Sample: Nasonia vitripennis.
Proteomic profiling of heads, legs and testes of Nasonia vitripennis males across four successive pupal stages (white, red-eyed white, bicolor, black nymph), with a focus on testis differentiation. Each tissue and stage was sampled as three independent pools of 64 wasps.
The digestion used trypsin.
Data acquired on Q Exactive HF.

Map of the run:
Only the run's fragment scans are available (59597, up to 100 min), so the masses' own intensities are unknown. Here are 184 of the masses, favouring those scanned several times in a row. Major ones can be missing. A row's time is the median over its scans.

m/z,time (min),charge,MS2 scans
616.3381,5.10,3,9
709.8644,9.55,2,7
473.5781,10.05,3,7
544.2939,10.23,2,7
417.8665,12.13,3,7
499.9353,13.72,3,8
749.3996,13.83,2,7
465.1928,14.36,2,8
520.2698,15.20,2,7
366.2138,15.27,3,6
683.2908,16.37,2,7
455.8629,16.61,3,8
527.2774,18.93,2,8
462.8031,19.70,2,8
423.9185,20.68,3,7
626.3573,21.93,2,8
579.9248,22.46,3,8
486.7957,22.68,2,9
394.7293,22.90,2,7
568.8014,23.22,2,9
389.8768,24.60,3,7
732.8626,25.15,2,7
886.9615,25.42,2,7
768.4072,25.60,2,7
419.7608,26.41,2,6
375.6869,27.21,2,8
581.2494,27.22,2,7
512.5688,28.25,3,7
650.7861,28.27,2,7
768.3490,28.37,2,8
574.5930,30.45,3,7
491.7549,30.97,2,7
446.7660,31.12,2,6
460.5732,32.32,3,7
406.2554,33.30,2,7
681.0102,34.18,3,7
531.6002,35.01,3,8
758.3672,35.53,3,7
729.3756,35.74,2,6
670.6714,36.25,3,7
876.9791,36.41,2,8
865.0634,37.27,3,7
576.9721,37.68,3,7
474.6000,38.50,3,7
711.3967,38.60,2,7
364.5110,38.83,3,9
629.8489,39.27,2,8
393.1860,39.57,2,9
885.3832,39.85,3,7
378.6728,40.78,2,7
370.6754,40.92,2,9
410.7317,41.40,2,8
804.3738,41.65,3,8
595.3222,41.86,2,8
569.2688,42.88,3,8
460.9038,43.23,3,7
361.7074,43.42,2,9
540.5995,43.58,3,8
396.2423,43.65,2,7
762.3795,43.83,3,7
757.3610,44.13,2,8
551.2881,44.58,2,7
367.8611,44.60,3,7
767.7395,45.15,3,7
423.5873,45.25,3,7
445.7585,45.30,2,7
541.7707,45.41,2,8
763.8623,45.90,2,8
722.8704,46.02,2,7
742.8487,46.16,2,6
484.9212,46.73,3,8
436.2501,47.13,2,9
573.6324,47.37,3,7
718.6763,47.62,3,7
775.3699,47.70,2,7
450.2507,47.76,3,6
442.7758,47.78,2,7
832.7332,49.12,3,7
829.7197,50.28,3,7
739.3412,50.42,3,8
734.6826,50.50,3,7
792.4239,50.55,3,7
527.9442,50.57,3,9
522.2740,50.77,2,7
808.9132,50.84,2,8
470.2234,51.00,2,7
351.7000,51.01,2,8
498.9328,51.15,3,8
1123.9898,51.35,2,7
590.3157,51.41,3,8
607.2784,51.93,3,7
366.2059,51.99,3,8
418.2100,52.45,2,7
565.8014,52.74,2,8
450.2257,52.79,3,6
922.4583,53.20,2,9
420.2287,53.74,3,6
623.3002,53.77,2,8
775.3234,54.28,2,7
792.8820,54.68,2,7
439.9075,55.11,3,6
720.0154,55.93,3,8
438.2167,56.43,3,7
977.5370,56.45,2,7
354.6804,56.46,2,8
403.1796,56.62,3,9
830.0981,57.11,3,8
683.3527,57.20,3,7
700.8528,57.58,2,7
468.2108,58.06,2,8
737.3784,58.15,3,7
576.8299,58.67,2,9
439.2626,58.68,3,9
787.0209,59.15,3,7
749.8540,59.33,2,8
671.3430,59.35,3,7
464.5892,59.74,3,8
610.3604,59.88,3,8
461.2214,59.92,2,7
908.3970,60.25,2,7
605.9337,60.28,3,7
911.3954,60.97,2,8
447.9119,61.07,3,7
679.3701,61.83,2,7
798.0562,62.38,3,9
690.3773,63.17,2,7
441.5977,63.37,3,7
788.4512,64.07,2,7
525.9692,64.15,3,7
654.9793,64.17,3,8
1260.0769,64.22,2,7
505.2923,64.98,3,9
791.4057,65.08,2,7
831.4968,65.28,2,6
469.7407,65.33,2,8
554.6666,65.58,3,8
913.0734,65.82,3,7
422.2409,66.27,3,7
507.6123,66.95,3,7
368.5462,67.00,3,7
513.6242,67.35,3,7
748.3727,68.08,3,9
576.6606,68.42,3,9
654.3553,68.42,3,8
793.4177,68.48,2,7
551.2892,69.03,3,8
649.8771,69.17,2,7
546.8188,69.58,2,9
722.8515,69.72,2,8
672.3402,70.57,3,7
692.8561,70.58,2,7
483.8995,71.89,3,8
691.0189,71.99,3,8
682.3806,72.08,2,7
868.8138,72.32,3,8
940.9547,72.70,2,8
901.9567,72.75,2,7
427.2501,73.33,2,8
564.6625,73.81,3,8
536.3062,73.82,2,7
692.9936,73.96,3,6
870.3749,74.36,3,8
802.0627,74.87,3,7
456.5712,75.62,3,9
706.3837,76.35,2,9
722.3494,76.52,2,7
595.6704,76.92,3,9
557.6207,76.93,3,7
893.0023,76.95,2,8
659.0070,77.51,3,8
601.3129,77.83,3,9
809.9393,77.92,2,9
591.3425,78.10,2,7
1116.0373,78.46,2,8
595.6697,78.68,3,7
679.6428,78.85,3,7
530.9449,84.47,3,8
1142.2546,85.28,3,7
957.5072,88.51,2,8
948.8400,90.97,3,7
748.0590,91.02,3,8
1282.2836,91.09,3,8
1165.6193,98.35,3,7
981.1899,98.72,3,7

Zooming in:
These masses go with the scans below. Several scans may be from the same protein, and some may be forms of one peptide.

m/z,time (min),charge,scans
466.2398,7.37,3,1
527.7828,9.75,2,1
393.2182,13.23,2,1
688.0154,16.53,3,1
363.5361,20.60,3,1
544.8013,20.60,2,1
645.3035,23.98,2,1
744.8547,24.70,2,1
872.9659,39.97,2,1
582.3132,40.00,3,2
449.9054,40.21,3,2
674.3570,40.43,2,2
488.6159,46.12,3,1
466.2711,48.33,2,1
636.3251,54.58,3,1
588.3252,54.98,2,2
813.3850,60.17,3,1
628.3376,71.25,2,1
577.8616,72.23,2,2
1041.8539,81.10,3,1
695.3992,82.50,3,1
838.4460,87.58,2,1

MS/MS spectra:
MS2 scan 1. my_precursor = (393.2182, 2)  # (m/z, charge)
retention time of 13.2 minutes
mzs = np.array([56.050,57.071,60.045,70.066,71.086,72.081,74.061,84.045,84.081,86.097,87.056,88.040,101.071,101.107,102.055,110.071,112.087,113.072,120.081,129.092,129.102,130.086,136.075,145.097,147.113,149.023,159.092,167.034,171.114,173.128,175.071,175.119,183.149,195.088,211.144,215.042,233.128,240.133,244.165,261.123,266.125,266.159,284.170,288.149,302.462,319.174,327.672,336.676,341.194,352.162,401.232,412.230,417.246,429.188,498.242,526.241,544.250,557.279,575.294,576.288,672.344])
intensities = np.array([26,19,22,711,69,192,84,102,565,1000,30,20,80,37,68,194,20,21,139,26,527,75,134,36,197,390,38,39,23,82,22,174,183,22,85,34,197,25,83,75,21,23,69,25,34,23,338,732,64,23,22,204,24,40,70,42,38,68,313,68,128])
Plausible peptides:
1. LPYAGHK (99%)
Protein: Serpin domain-containing protein (A0A7M7H4H3)
Assigned peaks:
70.066  immonium P
84.081  immonium K-NH3
86.097  immonium L/I
101.107  immonium K
110.071  immonium H
129.102  y1-H2O
130.086  y1-NH3
136.075  immonium Y
147.113  y1
183.149  a2
195.088  int(GH)
211.144  b2
233.128  int(PY-CO)
261.123  int(PY)
266.125  int(AGH)
266.159  y2-H2O
284.170  y2
288.149  y5^2+
336.676  y6^2+
341.194  y3
412.230  y4
429.188  int(YAGH)
526.241  int(PYAGH)
575.294  y5
672.344  y6

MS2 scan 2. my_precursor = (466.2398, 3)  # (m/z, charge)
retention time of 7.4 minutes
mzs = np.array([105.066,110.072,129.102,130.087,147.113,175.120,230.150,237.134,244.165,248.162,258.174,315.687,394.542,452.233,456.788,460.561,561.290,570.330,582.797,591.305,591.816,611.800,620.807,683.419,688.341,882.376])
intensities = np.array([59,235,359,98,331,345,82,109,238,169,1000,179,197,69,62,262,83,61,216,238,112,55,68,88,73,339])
Plausible peptides:
1. SQHEREDALRR (90%)
Protein: RNA helicase (A0A7M7HJJ1)
Assigned peaks:
110.072  immonium H
175.120  y1
258.174  y4^2+
315.687  y5^2+
394.542  y9^3+
460.561  precursor-NH3^3+
582.797  y9-NH3^2+
591.305  y9^2+
611.800  b10^2+
882.376  b7

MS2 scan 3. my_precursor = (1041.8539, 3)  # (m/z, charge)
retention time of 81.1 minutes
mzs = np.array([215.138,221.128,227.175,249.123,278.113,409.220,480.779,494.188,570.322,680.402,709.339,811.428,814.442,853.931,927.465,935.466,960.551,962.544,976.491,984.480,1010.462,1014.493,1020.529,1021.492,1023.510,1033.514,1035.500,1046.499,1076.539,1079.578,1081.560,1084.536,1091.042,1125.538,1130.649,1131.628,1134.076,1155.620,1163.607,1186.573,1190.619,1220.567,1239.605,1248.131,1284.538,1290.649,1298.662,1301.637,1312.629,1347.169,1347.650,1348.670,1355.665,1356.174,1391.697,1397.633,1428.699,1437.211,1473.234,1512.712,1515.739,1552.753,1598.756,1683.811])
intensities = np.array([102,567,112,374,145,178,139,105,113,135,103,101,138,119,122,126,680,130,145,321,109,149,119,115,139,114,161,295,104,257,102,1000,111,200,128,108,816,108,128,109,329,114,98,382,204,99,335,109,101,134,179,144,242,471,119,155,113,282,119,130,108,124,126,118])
Plausible peptides:
1. TFYNTDIVSLNFSNTRPSAELINDYAR picked at isotope +2 (85%)
Protein: Serpin domain-containing protein (A0A7M7H4H3)
Assigned peaks:
221.128  a2
227.175  int(LI)
249.123  b2
278.113  int(YN)
409.220  y3
494.188  int(YNTD)
853.931  y15^2+
927.465  y16^2+
976.491  y8-NH3
984.480  y17^2+
1035.500  precursor-NH3^3+
1084.536  y19^2+
1134.076  y20^2+
1190.619  y21^2+
1239.605  y22-NH3^2+
1248.131  y22^2+
1290.649  b23-H2O^2+
1298.662  y23^2+
1347.169  y24-NH3^2+
1348.670  b24-NH3^2+
1355.665  y24^2+
1356.174  y24^2+ isotope
1428.699  y25-NH3^2+
1437.211  y25^2+
1598.756  b14-H2O

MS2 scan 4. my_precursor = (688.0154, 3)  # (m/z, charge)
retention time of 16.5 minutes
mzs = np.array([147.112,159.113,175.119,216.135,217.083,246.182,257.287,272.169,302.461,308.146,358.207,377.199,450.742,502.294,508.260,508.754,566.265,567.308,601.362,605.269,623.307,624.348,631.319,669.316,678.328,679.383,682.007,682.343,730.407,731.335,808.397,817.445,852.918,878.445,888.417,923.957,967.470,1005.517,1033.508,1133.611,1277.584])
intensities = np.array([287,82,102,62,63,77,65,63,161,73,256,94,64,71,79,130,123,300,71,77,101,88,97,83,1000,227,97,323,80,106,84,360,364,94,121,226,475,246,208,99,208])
Plausible peptides:
1. KSAAPTTKDESESEVQQVK (99%)
Protein: BSD domain-containing protein (100121657, A0A7M7Q613)
Assigned peaks:
147.112  y1
216.135  b2
217.083  int(ES)
246.182  y2
358.207  b4
450.742  b9^2+
502.294  y4
508.260  y9-H2O^2+
508.754  y9-NH3^2+
601.362  y5
623.307  b12^2+
682.007  precursor-H2O^3+
682.343  precursor-NH3^3+
730.407  y6
731.335  b14^2+
817.445  y7
852.918  y15^2+
923.957  y17^2+
967.470  y18^2+
1033.508  y9
1277.584  y11

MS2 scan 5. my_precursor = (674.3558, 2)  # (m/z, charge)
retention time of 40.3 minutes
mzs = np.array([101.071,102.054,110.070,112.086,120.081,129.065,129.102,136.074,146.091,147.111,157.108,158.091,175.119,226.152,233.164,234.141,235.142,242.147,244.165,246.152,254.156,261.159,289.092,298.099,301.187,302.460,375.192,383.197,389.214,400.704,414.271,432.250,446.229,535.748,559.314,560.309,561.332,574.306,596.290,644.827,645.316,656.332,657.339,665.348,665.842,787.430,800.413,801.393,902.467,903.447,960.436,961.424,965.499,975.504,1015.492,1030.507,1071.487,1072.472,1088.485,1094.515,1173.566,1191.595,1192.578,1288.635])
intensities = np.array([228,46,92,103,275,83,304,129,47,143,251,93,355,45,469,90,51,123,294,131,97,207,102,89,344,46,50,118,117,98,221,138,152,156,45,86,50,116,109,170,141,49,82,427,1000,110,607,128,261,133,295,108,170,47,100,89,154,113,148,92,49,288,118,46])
Plausible peptides:
1. RPEYELNLGTR (99%)
Protein: Serpin domain-containing protein (A0A7M7H4H3)
Assigned peaks:
102.054  immonium E
112.086  immonium R-NH3
136.074  immonium Y
157.108  y1-H2O
158.091  y1-NH3
175.119  y1
254.156  b2
383.197  b3
560.309  y5
596.290  y10^2+
665.348  precursor-H2O^2+
665.842  precursor-NH3^2+
965.499  y8
1173.566  b10
1191.595  y10

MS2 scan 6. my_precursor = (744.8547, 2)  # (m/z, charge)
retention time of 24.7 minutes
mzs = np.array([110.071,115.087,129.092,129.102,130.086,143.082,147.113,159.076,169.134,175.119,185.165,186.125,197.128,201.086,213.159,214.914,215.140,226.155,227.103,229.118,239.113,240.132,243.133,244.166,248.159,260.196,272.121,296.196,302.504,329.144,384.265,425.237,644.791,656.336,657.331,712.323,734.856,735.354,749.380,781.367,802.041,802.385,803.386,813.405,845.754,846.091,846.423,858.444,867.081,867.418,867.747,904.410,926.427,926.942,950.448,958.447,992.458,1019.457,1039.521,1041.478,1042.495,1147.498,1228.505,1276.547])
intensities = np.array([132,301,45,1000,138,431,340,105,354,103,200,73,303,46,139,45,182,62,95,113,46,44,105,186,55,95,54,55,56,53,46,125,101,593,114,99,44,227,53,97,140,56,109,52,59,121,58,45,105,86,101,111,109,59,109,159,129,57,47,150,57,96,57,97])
Plausible peptides:
1. IVEQDTM(ox)PPTGER (99%)
Protein: RNA helicase (A0A7M7HJJ1)
Assigned peaks:
175.119  y1
185.165  a2
213.159  b2
656.336  y6
803.386  y7
904.410  y8
1019.457  y9
1147.498  y10
1276.547  y11

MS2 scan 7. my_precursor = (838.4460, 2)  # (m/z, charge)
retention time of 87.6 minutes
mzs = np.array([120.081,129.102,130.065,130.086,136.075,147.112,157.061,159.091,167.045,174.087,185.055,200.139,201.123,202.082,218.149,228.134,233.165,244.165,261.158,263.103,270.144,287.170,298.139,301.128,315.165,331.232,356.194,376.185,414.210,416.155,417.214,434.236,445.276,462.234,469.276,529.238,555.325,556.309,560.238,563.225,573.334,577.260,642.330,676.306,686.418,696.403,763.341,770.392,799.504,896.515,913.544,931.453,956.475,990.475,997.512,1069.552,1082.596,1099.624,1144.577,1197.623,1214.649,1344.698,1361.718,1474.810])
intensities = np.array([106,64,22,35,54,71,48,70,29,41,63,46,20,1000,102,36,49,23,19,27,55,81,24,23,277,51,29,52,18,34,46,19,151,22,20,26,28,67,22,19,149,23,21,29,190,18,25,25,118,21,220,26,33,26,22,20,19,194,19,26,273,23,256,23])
Plausible peptides:
1. SNIFDWNLLQNLAK (99%)
Protein: Serpin domain-containing protein (A0A7M7H4H3)
Assigned peaks:
120.081  immonium F
129.102  y1-H2O
130.086  y1-NH3
147.112  y1
159.091  immonium W
174.087  a2
185.055  b2-NH3
200.139  y2-H2O
201.123  y2-NH3
202.082  b2
218.149  y2
228.134  int(NI)
233.165  int(IF-CO)
261.158  int(IF)
263.103  int(FD)
287.170  a3
298.139  b3-NH3
301.128  int(WN)
315.165  b3
331.232  y3
356.194  int(LQN)
376.185  int(IFD)
414.210  int(WNL)
416.155  int(DWN)
434.236  a4
445.276  y4
462.234  b4
469.276  int(NLLQ)
529.238  int(DWNL)
556.309  y5-NH3
560.238  b5-NH3
563.225  int(FDWN)
573.334  y5
577.260  b5
686.418  y6
763.341  b6
799.504  y7
896.515  y8-NH3
913.544  y8
1082.596  y9-NH3
1099.624  y9
1197.623  y10-NH3
1214.649  y10
1344.698  y11-NH3
1361.718  y11
1474.810  y12

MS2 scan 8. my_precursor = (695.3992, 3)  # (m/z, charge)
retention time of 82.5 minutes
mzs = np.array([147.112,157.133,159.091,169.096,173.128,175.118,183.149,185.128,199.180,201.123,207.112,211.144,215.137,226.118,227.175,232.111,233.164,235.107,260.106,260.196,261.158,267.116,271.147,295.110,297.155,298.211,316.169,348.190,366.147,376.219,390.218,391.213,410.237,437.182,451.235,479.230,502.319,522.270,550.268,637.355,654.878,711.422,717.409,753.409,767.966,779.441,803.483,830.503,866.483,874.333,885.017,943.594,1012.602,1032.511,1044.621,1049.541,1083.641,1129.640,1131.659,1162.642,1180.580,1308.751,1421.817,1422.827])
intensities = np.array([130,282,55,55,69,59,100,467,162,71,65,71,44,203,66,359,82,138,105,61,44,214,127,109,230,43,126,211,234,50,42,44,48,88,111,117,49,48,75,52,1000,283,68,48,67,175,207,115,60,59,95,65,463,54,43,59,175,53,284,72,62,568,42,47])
Plausible peptides:
1. LAMYAILPQAPGKLDELLK (99%)
Protein: Serpin domain-containing protein (A0A7M7H4H3)
Assigned peaks:
147.112  y1
157.133  a2
169.096  int(AP)
183.149  int(LP-CO)
185.128  b2
199.180  int(IL-CO)
207.112  int(YA-CO)
211.144  int(LP)
226.118  int(PQ)
227.175  int(IL)
235.107  int(YA)
260.196  y2
267.116  int(MY-CO)
295.110  int(MY)
297.155  int(PQA)
298.211  int(AIL)
316.169  b3
348.190  int(YAI)
366.147  int(AMY)
410.237  int(LPQA)
437.182  int(AMYA)
451.235  a4
479.230  b4
502.319  y4
522.270  a5
550.268  b5
654.878  y12^2+
711.422  y13^2+
767.966  y14^2+
803.483  y15^2+
885.017  y16^2+
1012.602  y9
1083.641  y10
1308.751  y12
1421.817  y13
1422.827  y13 isotope

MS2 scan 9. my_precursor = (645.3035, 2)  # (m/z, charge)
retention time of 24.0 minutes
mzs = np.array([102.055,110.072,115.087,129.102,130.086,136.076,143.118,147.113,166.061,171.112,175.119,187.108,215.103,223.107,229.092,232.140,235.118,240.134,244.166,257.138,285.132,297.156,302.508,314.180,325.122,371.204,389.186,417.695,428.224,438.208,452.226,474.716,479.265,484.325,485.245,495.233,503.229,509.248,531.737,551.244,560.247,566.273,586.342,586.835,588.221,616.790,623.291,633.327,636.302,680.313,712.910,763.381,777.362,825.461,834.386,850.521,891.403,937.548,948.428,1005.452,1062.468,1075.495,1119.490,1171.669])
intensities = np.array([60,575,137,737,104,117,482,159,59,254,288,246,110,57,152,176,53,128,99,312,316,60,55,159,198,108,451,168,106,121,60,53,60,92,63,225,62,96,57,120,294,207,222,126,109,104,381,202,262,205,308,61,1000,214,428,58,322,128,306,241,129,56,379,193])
Plausible peptides:
1. GLGGGGGGPGGGGGYGR (99%)
Protein: RNA helicase (A0A7M7HJJ1)
Assigned peaks:
136.076  immonium Y
143.118  a2
171.112  b2
175.119  y1
229.092  int(GGGG)
232.140  y2
389.186  y9^2+
417.695  y10^2+
438.208  b7-H2O
452.226  y4
474.716  y12^2+
495.233  b8-H2O
503.229  y13^2+
509.248  y5
531.737  y14^2+
560.247  y15^2+
566.273  y6
616.790  y16^2+
623.291  y7
636.302  precursor-H2O^2+
680.313  y8
777.362  y9
834.386  y10
891.403  y11
948.428  y12
1005.452  y13
1062.468  y14
1119.490  y15

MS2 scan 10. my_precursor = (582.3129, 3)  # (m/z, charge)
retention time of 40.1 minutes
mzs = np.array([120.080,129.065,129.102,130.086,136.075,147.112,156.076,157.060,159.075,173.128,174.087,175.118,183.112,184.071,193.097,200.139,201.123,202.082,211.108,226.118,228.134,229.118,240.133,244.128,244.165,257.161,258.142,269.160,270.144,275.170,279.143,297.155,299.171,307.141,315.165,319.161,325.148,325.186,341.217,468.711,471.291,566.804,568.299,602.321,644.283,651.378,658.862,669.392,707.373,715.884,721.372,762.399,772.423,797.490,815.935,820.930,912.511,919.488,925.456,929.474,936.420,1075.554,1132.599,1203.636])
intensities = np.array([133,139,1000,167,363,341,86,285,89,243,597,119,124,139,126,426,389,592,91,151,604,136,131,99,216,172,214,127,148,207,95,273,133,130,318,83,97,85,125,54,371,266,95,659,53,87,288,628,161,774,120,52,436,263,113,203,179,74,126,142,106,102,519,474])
Plausible peptides:
1. NSINLAGYDKPTPVQK (99%)
Protein: RNA helicase (A0A7M7HJJ1)
Assigned peaks:
129.065  int(AG)
129.102  y1-H2O
130.086  y1-NH3
136.075  immonium Y
147.112  y1
173.128  int(SI-CO)
174.087  a2
183.112  int(SI-H2O)
184.071  b2-H2O
200.139  int(IN-CO)
201.123  int(SI)
202.082  b2
228.134  int(IN)
244.128  int(DK)
257.161  y2-H2O
258.142  y2-NH3
275.170  y2
297.155  b3-H2O
299.171  int(NLA)
315.165  b3
325.186  int(PVQ)
341.217  int(INL)
471.291  y4
566.804  y10^2+
602.321  y11^2+
651.378  y6-H2O
658.862  y12^2+
669.392  y6
707.373  y13-NH3^2+
715.884  y13^2+
772.423  y14^2+
797.490  y7
815.935  y15^2+
912.511  y8
1132.599  y10
1203.636  y11

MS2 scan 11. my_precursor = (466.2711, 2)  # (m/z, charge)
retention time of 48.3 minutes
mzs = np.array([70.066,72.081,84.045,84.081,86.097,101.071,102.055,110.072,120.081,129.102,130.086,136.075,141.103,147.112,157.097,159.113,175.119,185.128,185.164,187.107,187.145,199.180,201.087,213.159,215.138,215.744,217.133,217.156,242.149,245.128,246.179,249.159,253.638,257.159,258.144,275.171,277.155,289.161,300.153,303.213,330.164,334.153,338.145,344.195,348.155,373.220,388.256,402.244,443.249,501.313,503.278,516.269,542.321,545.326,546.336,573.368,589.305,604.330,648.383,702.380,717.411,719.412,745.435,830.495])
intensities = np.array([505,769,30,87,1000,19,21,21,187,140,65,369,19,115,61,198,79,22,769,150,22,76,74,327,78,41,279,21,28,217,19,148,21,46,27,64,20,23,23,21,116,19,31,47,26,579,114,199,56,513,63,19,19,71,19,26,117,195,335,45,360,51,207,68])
Plausible peptides:
1. VSPFVINR (99%)
Protein: Serpin domain-containing protein (A0A7M7H4H3)
Assigned peaks:
70.066  immonium P
72.081  immonium V
86.097  immonium L/I
120.081  immonium F
159.113  a2
175.119  y1
187.107  b2
217.133  int(PF-CO)
245.128  int(PF)
289.161  y2
344.195  int(PFV)
373.220  y6^2+
402.244  y3
501.313  y4
648.383  y5
745.435  y6
Likely co-fragmented peptide: VLLTDLQK [z=2] - y1 147.112, b2 213.159, y2 275.171, y3 388.256, y4 503.278, b5 542.321, y5 604.330, y6 717.411, y7 830.495

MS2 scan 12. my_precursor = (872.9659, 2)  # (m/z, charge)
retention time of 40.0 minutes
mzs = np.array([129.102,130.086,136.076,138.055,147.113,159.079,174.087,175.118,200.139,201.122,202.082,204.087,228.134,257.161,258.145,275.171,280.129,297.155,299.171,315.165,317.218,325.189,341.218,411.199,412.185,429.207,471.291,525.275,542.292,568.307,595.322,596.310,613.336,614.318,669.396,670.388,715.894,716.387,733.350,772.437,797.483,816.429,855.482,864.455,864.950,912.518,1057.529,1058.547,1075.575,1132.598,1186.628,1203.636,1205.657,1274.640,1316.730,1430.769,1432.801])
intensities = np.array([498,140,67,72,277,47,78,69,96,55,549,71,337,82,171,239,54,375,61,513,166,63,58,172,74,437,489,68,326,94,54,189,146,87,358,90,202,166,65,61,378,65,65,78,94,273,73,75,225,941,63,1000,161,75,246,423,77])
The same neutral mass as scan 10, at another charge and at about the same time. The peaks in common include scan 10's y4, y6, y7, y8, y10, y11, y13^2+ and y14^2+.
Plausible peptides:
1. NSINLAGYDKPTPVQK (99%)
Protein: RNA helicase (A0A7M7HJJ1)
Assigned peaks:
129.102  y1-H2O
130.086  y1-NH3
136.076  immonium Y
147.113  y1
174.087  a2
200.139  int(IN-CO)
201.122  int(SI)
202.082  b2
228.134  int(IN)
257.161  y2-H2O
258.145  y2-NH3
275.171  y2
297.155  b3-H2O
299.171  int(NLA)
315.165  b3
325.189  int(PVQ)
341.218  int(INL)
411.199  b4-H2O
412.185  b4-NH3
429.207  b4
471.291  y4
525.275  b5-NH3
542.292  b5
595.322  b6-H2O
596.310  b6-NH3
613.336  b6
669.396  y6
715.894  y13^2+
772.437  y14^2+
797.483  y7
864.455  precursor-NH3^2+
864.950  precursor-NH3^2+ isotope
912.518  y8
1058.547  b10-H2O
1075.575  y9
1132.598  y10
1186.628  y11-NH3
1203.636  y11
1274.640  b12
1316.730  y12
1430.769  y13

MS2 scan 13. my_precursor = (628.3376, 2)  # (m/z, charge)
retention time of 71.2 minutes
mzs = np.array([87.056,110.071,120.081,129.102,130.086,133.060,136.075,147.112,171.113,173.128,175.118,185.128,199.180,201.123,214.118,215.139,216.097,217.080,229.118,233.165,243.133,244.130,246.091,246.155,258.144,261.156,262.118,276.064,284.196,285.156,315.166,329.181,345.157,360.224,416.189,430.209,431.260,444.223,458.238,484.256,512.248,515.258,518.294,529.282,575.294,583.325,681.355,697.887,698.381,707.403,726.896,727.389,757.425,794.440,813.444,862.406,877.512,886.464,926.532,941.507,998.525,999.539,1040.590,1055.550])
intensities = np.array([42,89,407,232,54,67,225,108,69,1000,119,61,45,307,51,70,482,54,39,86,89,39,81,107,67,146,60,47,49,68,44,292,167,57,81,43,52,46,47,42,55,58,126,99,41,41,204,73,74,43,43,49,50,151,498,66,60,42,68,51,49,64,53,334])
Plausible peptides:
1. SLGGFLYSAVNK (99%)
Protein: BSD domain-containing protein (100121657, A0A7M7Q613)
Assigned peaks:
87.056  immonium N
120.081  immonium F
129.102  y1-H2O
130.086  y1-NH3
136.075  immonium Y
147.112  y1
171.113  int(LG)
173.128  a2
201.123  b2
214.118  int(VN)
244.130  y2-NH3
258.144  b3
261.156  y2
262.118  int(GGF)
285.156  int(AVN)
315.166  b4
360.224  y3
431.260  y4
444.223  b5-H2O
518.294  y5
681.355  y6
794.440  y7
941.507  y8
998.525  y9
1055.550  y10

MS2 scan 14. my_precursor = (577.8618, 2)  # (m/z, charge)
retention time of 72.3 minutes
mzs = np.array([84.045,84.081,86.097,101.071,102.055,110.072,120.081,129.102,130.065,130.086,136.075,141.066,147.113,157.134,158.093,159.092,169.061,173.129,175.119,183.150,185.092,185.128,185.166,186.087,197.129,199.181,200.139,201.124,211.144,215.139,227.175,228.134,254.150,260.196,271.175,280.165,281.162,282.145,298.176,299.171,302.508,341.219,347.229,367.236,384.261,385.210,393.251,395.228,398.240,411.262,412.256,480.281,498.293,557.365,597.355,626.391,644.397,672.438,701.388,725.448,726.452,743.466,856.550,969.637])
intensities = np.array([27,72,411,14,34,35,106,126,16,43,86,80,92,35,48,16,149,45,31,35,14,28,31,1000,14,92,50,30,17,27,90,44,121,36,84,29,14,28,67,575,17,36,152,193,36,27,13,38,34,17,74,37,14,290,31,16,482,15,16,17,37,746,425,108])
Plausible peptides:
1. ANLLVSPISLK (99%)
Protein: Serpin domain-containing protein (A0A7M7H4H3)
Assigned peaks:
84.081  immonium K-NH3
86.097  immonium L/I
129.102  y1-H2O
130.086  y1-NH3
147.113  y1
158.093  a2
169.061  b2-NH3
173.129  int(IS-CO)
183.150  int(PI-CO)
185.092  int(SP)
186.087  b2
199.181  int(LL-CO)
200.139  int(NL-CO)
201.124  int(IS)
211.144  int(PI)
227.175  int(LL)
228.134  int(NL)
260.196  y2
271.175  a3
280.165  int(SPI-H2O)
281.162  b3-H2O
282.145  b3-NH3
298.176  int(SPI)
299.171  b3
341.219  int(NLL)
347.229  y3
384.261  a4
385.210  int(SPIS)
395.228  b4-NH3
411.262  int(PISL)
412.256  b4
557.365  y5
626.391  y6-H2O
644.397  y6
725.448  y7-H2O
743.466  y7
856.550  y8
969.637  y9

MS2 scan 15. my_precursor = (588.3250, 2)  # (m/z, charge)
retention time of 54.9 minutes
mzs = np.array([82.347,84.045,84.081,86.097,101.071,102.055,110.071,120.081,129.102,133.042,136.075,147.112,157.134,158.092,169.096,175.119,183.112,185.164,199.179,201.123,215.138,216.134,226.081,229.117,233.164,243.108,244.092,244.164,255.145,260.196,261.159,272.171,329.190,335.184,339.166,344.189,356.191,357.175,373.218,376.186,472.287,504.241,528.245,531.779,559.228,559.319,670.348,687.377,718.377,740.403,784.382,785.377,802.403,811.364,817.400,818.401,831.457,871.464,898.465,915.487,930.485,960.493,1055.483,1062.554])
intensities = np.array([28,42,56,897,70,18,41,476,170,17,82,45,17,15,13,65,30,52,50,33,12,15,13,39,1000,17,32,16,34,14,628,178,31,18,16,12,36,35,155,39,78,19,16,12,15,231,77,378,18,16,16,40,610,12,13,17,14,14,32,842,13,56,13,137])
Plausible peptides:
1. IFLDQSVTPR (99%)
Protein: Serpin domain-containing protein (A0A7M7H4H3)
Assigned peaks:
84.045  immonium Q-NH3
86.097  immonium L/I
101.071  immonium Q
120.081  immonium F
158.092  y1-NH3
175.119  y1
183.112  int(VT-H2O)
201.123  int(VT)
229.117  int(LD)
233.164  a2
244.092  int(DQ)
255.145  y2-NH3
261.159  b2
272.171  y2
335.184  y6-H2O^2+
344.189  y6^2+
356.191  y3-NH3
357.175  int(LDQ)
373.218  y3
376.186  int(FLD)
472.287  y4
504.241  int(FLDQ)
531.779  y9^2+
559.319  y5
670.348  y6-NH3
687.377  y6
785.377  y7-NH3
802.403  y7
898.465  y8-NH3
915.487  y8
1062.554  y9

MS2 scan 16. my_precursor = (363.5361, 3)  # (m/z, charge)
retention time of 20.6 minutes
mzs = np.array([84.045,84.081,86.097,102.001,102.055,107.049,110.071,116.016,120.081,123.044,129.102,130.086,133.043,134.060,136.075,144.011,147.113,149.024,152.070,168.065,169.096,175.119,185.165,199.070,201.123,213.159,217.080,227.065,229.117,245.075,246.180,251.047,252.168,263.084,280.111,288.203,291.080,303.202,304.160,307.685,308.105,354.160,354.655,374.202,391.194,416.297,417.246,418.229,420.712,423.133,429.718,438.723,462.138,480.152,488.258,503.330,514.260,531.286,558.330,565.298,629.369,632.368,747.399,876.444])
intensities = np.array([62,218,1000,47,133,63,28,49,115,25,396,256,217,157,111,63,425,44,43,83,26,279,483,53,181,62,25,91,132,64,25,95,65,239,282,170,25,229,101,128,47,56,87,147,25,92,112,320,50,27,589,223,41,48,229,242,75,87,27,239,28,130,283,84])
Plausible peptides:
1. LVEDESKLR (99%)
Protein: Serpin domain-containing protein (A0A7M7H4H3)
Assigned peaks:
84.045  immonium E-H2O
84.081  immonium K-NH3
86.097  immonium L/I
102.055  immonium E
175.119  y1
185.165  a2
199.070  int(ES-H2O)
201.123  int(VE-CO)
213.159  b2
217.080  int(ES)
227.065  int(ED-H2O)
229.117  int(VE)
245.075  int(ED)
252.168  y4^2+
288.203  y2
307.685  y5-H2O^2+
374.202  y6^2+
416.297  y3
429.718  y7-H2O^2+
438.723  y7^2+
488.258  y8^2+
503.330  y4
632.368  y5
747.399  y6
876.444  y7

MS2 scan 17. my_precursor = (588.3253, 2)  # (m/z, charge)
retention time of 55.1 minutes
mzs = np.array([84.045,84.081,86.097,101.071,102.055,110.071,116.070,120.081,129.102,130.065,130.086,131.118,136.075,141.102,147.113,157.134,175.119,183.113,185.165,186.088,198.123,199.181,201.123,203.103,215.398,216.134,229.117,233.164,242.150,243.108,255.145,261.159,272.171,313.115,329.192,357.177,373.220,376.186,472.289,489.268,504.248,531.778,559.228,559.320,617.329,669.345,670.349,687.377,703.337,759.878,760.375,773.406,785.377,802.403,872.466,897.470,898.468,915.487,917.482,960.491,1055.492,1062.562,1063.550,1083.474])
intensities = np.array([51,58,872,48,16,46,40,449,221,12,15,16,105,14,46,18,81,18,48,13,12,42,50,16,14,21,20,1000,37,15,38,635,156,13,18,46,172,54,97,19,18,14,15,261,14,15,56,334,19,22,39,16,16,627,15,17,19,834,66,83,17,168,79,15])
The same precursor as scan 15 and at about the same time. Recurring here: that scan's y3, y4, y5, y6, y7, y8, y9 and y9^2+.
Plausible peptides:
1. IFLDQSVTPR (99%)
Protein: Serpin domain-containing protein (A0A7M7H4H3)
Assigned peaks:
84.045  immonium Q-NH3
86.097  immonium L/I
101.071  immonium Q
120.081  immonium F
175.119  y1
183.113  int(VT-H2O)
201.123  int(VT)
229.117  int(LD)
233.164  a2
255.145  y2-NH3
261.159  b2
272.171  y2
357.177  int(LDQ)
373.220  y3
376.186  int(FLD)
472.289  y4
489.268  b4
504.248  int(FLDQ)
531.778  y9^2+
559.320  y5
617.329  b5
670.349  y6-NH3
687.377  y6
785.377  y7-NH3
802.403  y7
897.470  y8-H2O
898.468  y8-NH3
915.487  y8
1062.562  y9

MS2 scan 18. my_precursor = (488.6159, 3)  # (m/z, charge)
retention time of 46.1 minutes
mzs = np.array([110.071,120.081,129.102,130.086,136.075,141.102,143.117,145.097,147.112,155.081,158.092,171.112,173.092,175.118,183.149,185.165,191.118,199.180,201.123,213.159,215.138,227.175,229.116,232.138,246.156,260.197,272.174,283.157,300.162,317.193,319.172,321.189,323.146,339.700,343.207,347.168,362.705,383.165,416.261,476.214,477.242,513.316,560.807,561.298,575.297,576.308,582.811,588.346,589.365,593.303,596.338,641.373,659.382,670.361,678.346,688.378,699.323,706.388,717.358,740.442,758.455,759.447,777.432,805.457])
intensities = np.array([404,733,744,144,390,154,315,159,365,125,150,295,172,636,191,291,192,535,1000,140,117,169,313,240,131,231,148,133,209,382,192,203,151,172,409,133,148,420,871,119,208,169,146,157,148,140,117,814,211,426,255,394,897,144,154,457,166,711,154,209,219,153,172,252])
Plausible peptides:
1. SGHTPILVATAVAAR (99%)
Protein: RNA helicase (A0A7M7HJJ1)
Assigned peaks:
110.071  immonium H
143.117  int(VA-CO)
145.097  int(AT-CO)
155.081  int(AT-H2O)
158.092  y1-NH3
171.112  int(VA)
173.092  int(AT)
175.118  y1
185.165  int(LV-CO)
199.180  int(IL-CO)
213.159  int(LV)
227.175  int(IL)
246.156  y2
317.193  y3
321.189  y7-H2O^2+
383.165  b4
416.261  y4
575.297  b6-H2O
588.346  y6
593.303  b6
641.373  y7-H2O
659.382  y7
688.378  b7-H2O
706.388  b7
740.442  y8-H2O
758.455  y8
805.457  b8

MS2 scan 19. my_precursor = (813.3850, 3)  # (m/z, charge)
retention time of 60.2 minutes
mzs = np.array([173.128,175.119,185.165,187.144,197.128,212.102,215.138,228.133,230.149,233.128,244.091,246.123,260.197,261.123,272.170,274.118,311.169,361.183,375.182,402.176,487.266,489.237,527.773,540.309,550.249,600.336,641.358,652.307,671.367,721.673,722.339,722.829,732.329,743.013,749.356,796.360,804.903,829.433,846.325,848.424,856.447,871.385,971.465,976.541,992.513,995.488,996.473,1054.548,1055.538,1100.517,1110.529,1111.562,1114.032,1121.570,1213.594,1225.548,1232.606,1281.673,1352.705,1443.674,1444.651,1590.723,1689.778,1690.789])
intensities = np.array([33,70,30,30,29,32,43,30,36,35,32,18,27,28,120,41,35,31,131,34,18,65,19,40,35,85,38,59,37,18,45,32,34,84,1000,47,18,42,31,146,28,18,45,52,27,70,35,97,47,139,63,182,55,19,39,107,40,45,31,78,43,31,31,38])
Plausible peptides:
1. KTPNVTSQDEIDDFVPYQGER (99%)
Protein: Serpin domain-containing protein (A0A7M7H4H3)
Assigned peaks:
175.119  y1
197.128  int(VP)
212.102  int(PN)
230.149  b2
233.128  int(PY-CO)
244.091  int(QD)
261.123  int(PY)
311.169  int(PNV)
361.183  y3
375.182  y6^2+
489.237  y4
540.309  b5
641.358  b6
652.307  y5
722.339  b13^2+
732.329  y6-NH3
749.356  y6
848.424  y7
856.447  b8
971.465  b9
995.488  y8
1100.517  b10
1110.529  y9
1213.594  b11
1225.548  y10
1443.674  b13
1590.723  b14
1689.778  b15
1690.789  b15 isotope

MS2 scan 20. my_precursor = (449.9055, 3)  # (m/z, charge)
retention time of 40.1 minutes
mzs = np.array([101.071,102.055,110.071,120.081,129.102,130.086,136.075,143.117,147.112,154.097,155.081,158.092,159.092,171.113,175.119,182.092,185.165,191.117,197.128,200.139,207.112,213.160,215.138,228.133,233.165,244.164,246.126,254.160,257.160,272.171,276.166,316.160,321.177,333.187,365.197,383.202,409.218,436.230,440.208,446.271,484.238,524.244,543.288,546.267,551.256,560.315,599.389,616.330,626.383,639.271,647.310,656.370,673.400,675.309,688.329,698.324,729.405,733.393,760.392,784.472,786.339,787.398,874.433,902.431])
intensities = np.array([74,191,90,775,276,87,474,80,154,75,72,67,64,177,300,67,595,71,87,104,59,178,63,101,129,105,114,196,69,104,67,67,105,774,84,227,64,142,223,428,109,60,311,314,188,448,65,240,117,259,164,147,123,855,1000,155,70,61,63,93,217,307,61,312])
Same neutral mass as scan 5, at another charge and at about the same time. Recurring here: scan 5's b2, b3, y1 and y5.
Plausible peptides:
1. RPEYELNLGTR (99%)
Protein: Serpin domain-containing protein (A0A7M7H4H3)
Assigned peaks:
102.055  immonium E
136.075  immonium Y
143.117  int(LG-CO)
158.092  y1-NH3
171.113  int(LG)
175.119  y1
200.139  int(LN-CO)
228.133  int(LN)
254.160  b2
276.166  y2
316.160  y3-NH3
333.187  y3
383.202  b3
446.271  y4
543.288  y5-NH3
546.267  b4
560.315  y5
647.310  a5
656.370  y6-NH3
673.400  y6
675.309  b5
902.431  b7
Likely co-fragmented peptide: IVGFYSSK [z=2] - y1 147.112, b2 213.160, y3 321.177, y4 484.238, y6 688.329, y7 787.398

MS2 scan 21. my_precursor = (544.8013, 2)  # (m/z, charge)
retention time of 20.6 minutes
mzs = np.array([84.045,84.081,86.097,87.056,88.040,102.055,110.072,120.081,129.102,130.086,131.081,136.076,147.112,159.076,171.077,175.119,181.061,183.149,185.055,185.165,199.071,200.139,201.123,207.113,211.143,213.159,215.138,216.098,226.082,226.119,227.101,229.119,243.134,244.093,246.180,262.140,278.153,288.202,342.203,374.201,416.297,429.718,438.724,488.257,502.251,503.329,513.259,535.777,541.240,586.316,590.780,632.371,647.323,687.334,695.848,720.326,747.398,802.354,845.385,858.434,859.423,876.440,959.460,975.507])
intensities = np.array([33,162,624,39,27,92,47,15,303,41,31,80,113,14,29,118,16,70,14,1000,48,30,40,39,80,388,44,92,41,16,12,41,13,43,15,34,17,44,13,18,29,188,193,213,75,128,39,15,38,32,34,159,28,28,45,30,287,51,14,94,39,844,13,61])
Same neutral mass as scan 16, at another charge and at about the same time. The peaks in common include that scan's y3, y4, y5, y6, y6^2+, y7, y7^2+ and y8^2+.
Plausible peptides:
1. LVEDESKLR (99%)
Protein: Serpin domain-containing protein (A0A7M7H4H3)
Assigned peaks:
84.045  immonium E-H2O
84.081  immonium K-NH3
86.097  immonium L/I
88.040  immonium D
102.055  immonium E
175.119  y1
185.165  a2
201.123  int(VE-CO)
213.159  b2
229.119  int(VE)
288.202  y2
342.203  b3
374.201  y6^2+
416.297  y3
429.718  y7-H2O^2+
438.724  y7^2+
488.257  y8^2+
503.329  y4
632.371  y5
747.398  y6
858.434  y7-H2O
876.440  y7
975.507  y8

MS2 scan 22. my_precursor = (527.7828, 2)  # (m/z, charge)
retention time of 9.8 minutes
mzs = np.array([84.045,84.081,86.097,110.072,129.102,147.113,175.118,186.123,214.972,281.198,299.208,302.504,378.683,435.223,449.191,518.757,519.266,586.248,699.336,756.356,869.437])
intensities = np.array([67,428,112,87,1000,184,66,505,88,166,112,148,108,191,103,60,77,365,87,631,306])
Plausible peptides:
1. GKIGLHNC(cam)R (99%)
Protein: RNA helicase (A0A7M7HJJ1)
Assigned peaks:
84.081  immonium K-NH3
86.097  immonium L/I
110.072  immonium H
175.118  y1
186.123  b2
281.198  b3-H2O
299.208  b3
378.683  y6^2+
435.223  y7^2+
449.191  y3
519.266  precursor-NH3^2+
586.248  y4
699.336  y5
756.356  y6
869.437  y7

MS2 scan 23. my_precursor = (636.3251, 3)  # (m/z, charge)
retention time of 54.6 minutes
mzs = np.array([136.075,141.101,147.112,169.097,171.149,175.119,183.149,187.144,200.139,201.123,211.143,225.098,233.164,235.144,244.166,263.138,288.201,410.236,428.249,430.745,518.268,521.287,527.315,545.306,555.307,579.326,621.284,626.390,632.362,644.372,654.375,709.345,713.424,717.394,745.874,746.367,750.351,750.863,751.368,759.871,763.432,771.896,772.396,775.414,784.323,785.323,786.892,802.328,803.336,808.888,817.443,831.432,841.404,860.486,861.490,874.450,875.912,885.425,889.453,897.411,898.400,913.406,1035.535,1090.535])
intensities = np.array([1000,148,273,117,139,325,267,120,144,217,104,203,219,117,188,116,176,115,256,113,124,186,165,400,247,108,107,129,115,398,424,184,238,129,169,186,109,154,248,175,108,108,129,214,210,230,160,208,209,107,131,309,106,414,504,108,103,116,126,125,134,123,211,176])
Plausible peptides:
1. MRPAVVYGGSNMVEQLR (99%)
Protein: RNA helicase (A0A7M7HJJ1)
Assigned peaks:
136.075  immonium Y
175.119  y1
288.201  y2
527.315  a5
545.306  y4
555.307  b5
644.372  y5
654.375  b6
746.367  b14^2+
775.414  y6
817.443  b7
874.450  b8
889.453  y7
1090.535  y10

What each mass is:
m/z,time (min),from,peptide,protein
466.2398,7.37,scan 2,SQHEREDALRR,RNA helicase (A0A7M7HJJ1)
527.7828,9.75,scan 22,GKIGLHNC(cam)R,RNA helicase (A0A7M7HJJ1)
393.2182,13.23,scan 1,LPYAGHK,Serpin domain-containing protein (A0A7M7H4H3)
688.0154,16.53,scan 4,KSAAPTTKDESESEVQQVK,BSD domain-containing protein (A0A7M7Q613)
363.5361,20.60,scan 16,LVEDESKLR,Serpin domain-containing protein (A0A7M7H4H3)
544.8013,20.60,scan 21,LVEDESKLR,Serpin domain-containing protein (A0A7M7H4H3)
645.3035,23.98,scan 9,GLGGGGGGPGGGGGYGR,RNA helicase (A0A7M7HJJ1)
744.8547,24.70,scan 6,IVEQDTM(ox)PPTGER,RNA helicase (A0A7M7HJJ1)
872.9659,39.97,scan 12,NSINLAGYDKPTPVQK,RNA helicase (A0A7M7HJJ1)
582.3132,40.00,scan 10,NSINLAGYDKPTPVQK,RNA helicase (A0A7M7HJJ1)
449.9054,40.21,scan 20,RPEYELNLGTR,Serpin domain-containing protein (A0A7M7H4H3)
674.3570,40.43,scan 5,RPEYELNLGTR,Serpin domain-containing protein (A0A7M7H4H3)
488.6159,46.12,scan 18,SGHTPILVATAVAAR,RNA helicase (A0A7M7HJJ1)
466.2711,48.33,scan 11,VSPFVINR,Serpin domain-containing protein (A0A7M7H4H3)
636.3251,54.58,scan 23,MRPAVVYGGSNMVEQLR,RNA helicase (A0A7M7HJJ1)
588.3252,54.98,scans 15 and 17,IFLDQSVTPR,Serpin domain-containing protein (A0A7M7H4H3)
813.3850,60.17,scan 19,KTPNVTSQDEIDDFVPYQGER,Serpin domain-containing protein (A0A7M7H4H3)
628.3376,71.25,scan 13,SLGGFLYSAVNK,BSD domain-containing protein (A0A7M7Q613)
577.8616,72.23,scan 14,ANLLVSPISLK,Serpin domain-containing protein (A0A7M7H4H3)
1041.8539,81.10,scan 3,TFYNTDIVSLNFSNTRPSAELINDYAR picked at isotope +2,Serpin domain-containing protein (A0A7M7H4H3)
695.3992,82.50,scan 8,LAMYAILPQAPGKLDELLK,Serpin domain-containing protein (A0A7M7H4H3)
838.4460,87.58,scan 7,SNIFDWNLLQNLAK,Serpin domain-containing protein (A0A7M7H4H3)

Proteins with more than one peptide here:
- Scans 1, 3, 5, 7, 8, 11, 14, 15, 16, 17, 19, 20 and 21: 10 peptides of Serpin domain-containing protein (A0A7M7H4H3). These scans cover residues 21-55, 59-69, 115-135, 144-170, 180-188, 254-279 and 281-288 of its 826 residues.
- Scans 2, 6, 9, 10, 12, 18, 22 and 23: 7 peptides of RNA helicase (A0A7M7HJJ1). These scans cover residues 85-101, 244-259, 341-357, 380-388, 410-422, 527-537 and 540-554 of its 713 residues.
- Scans 4 and 13: 2 peptides of BSD domain-containing protein (100121657, A0A7M7Q613). These scans cover residues 163-174 and 359-377 of its 433 residues.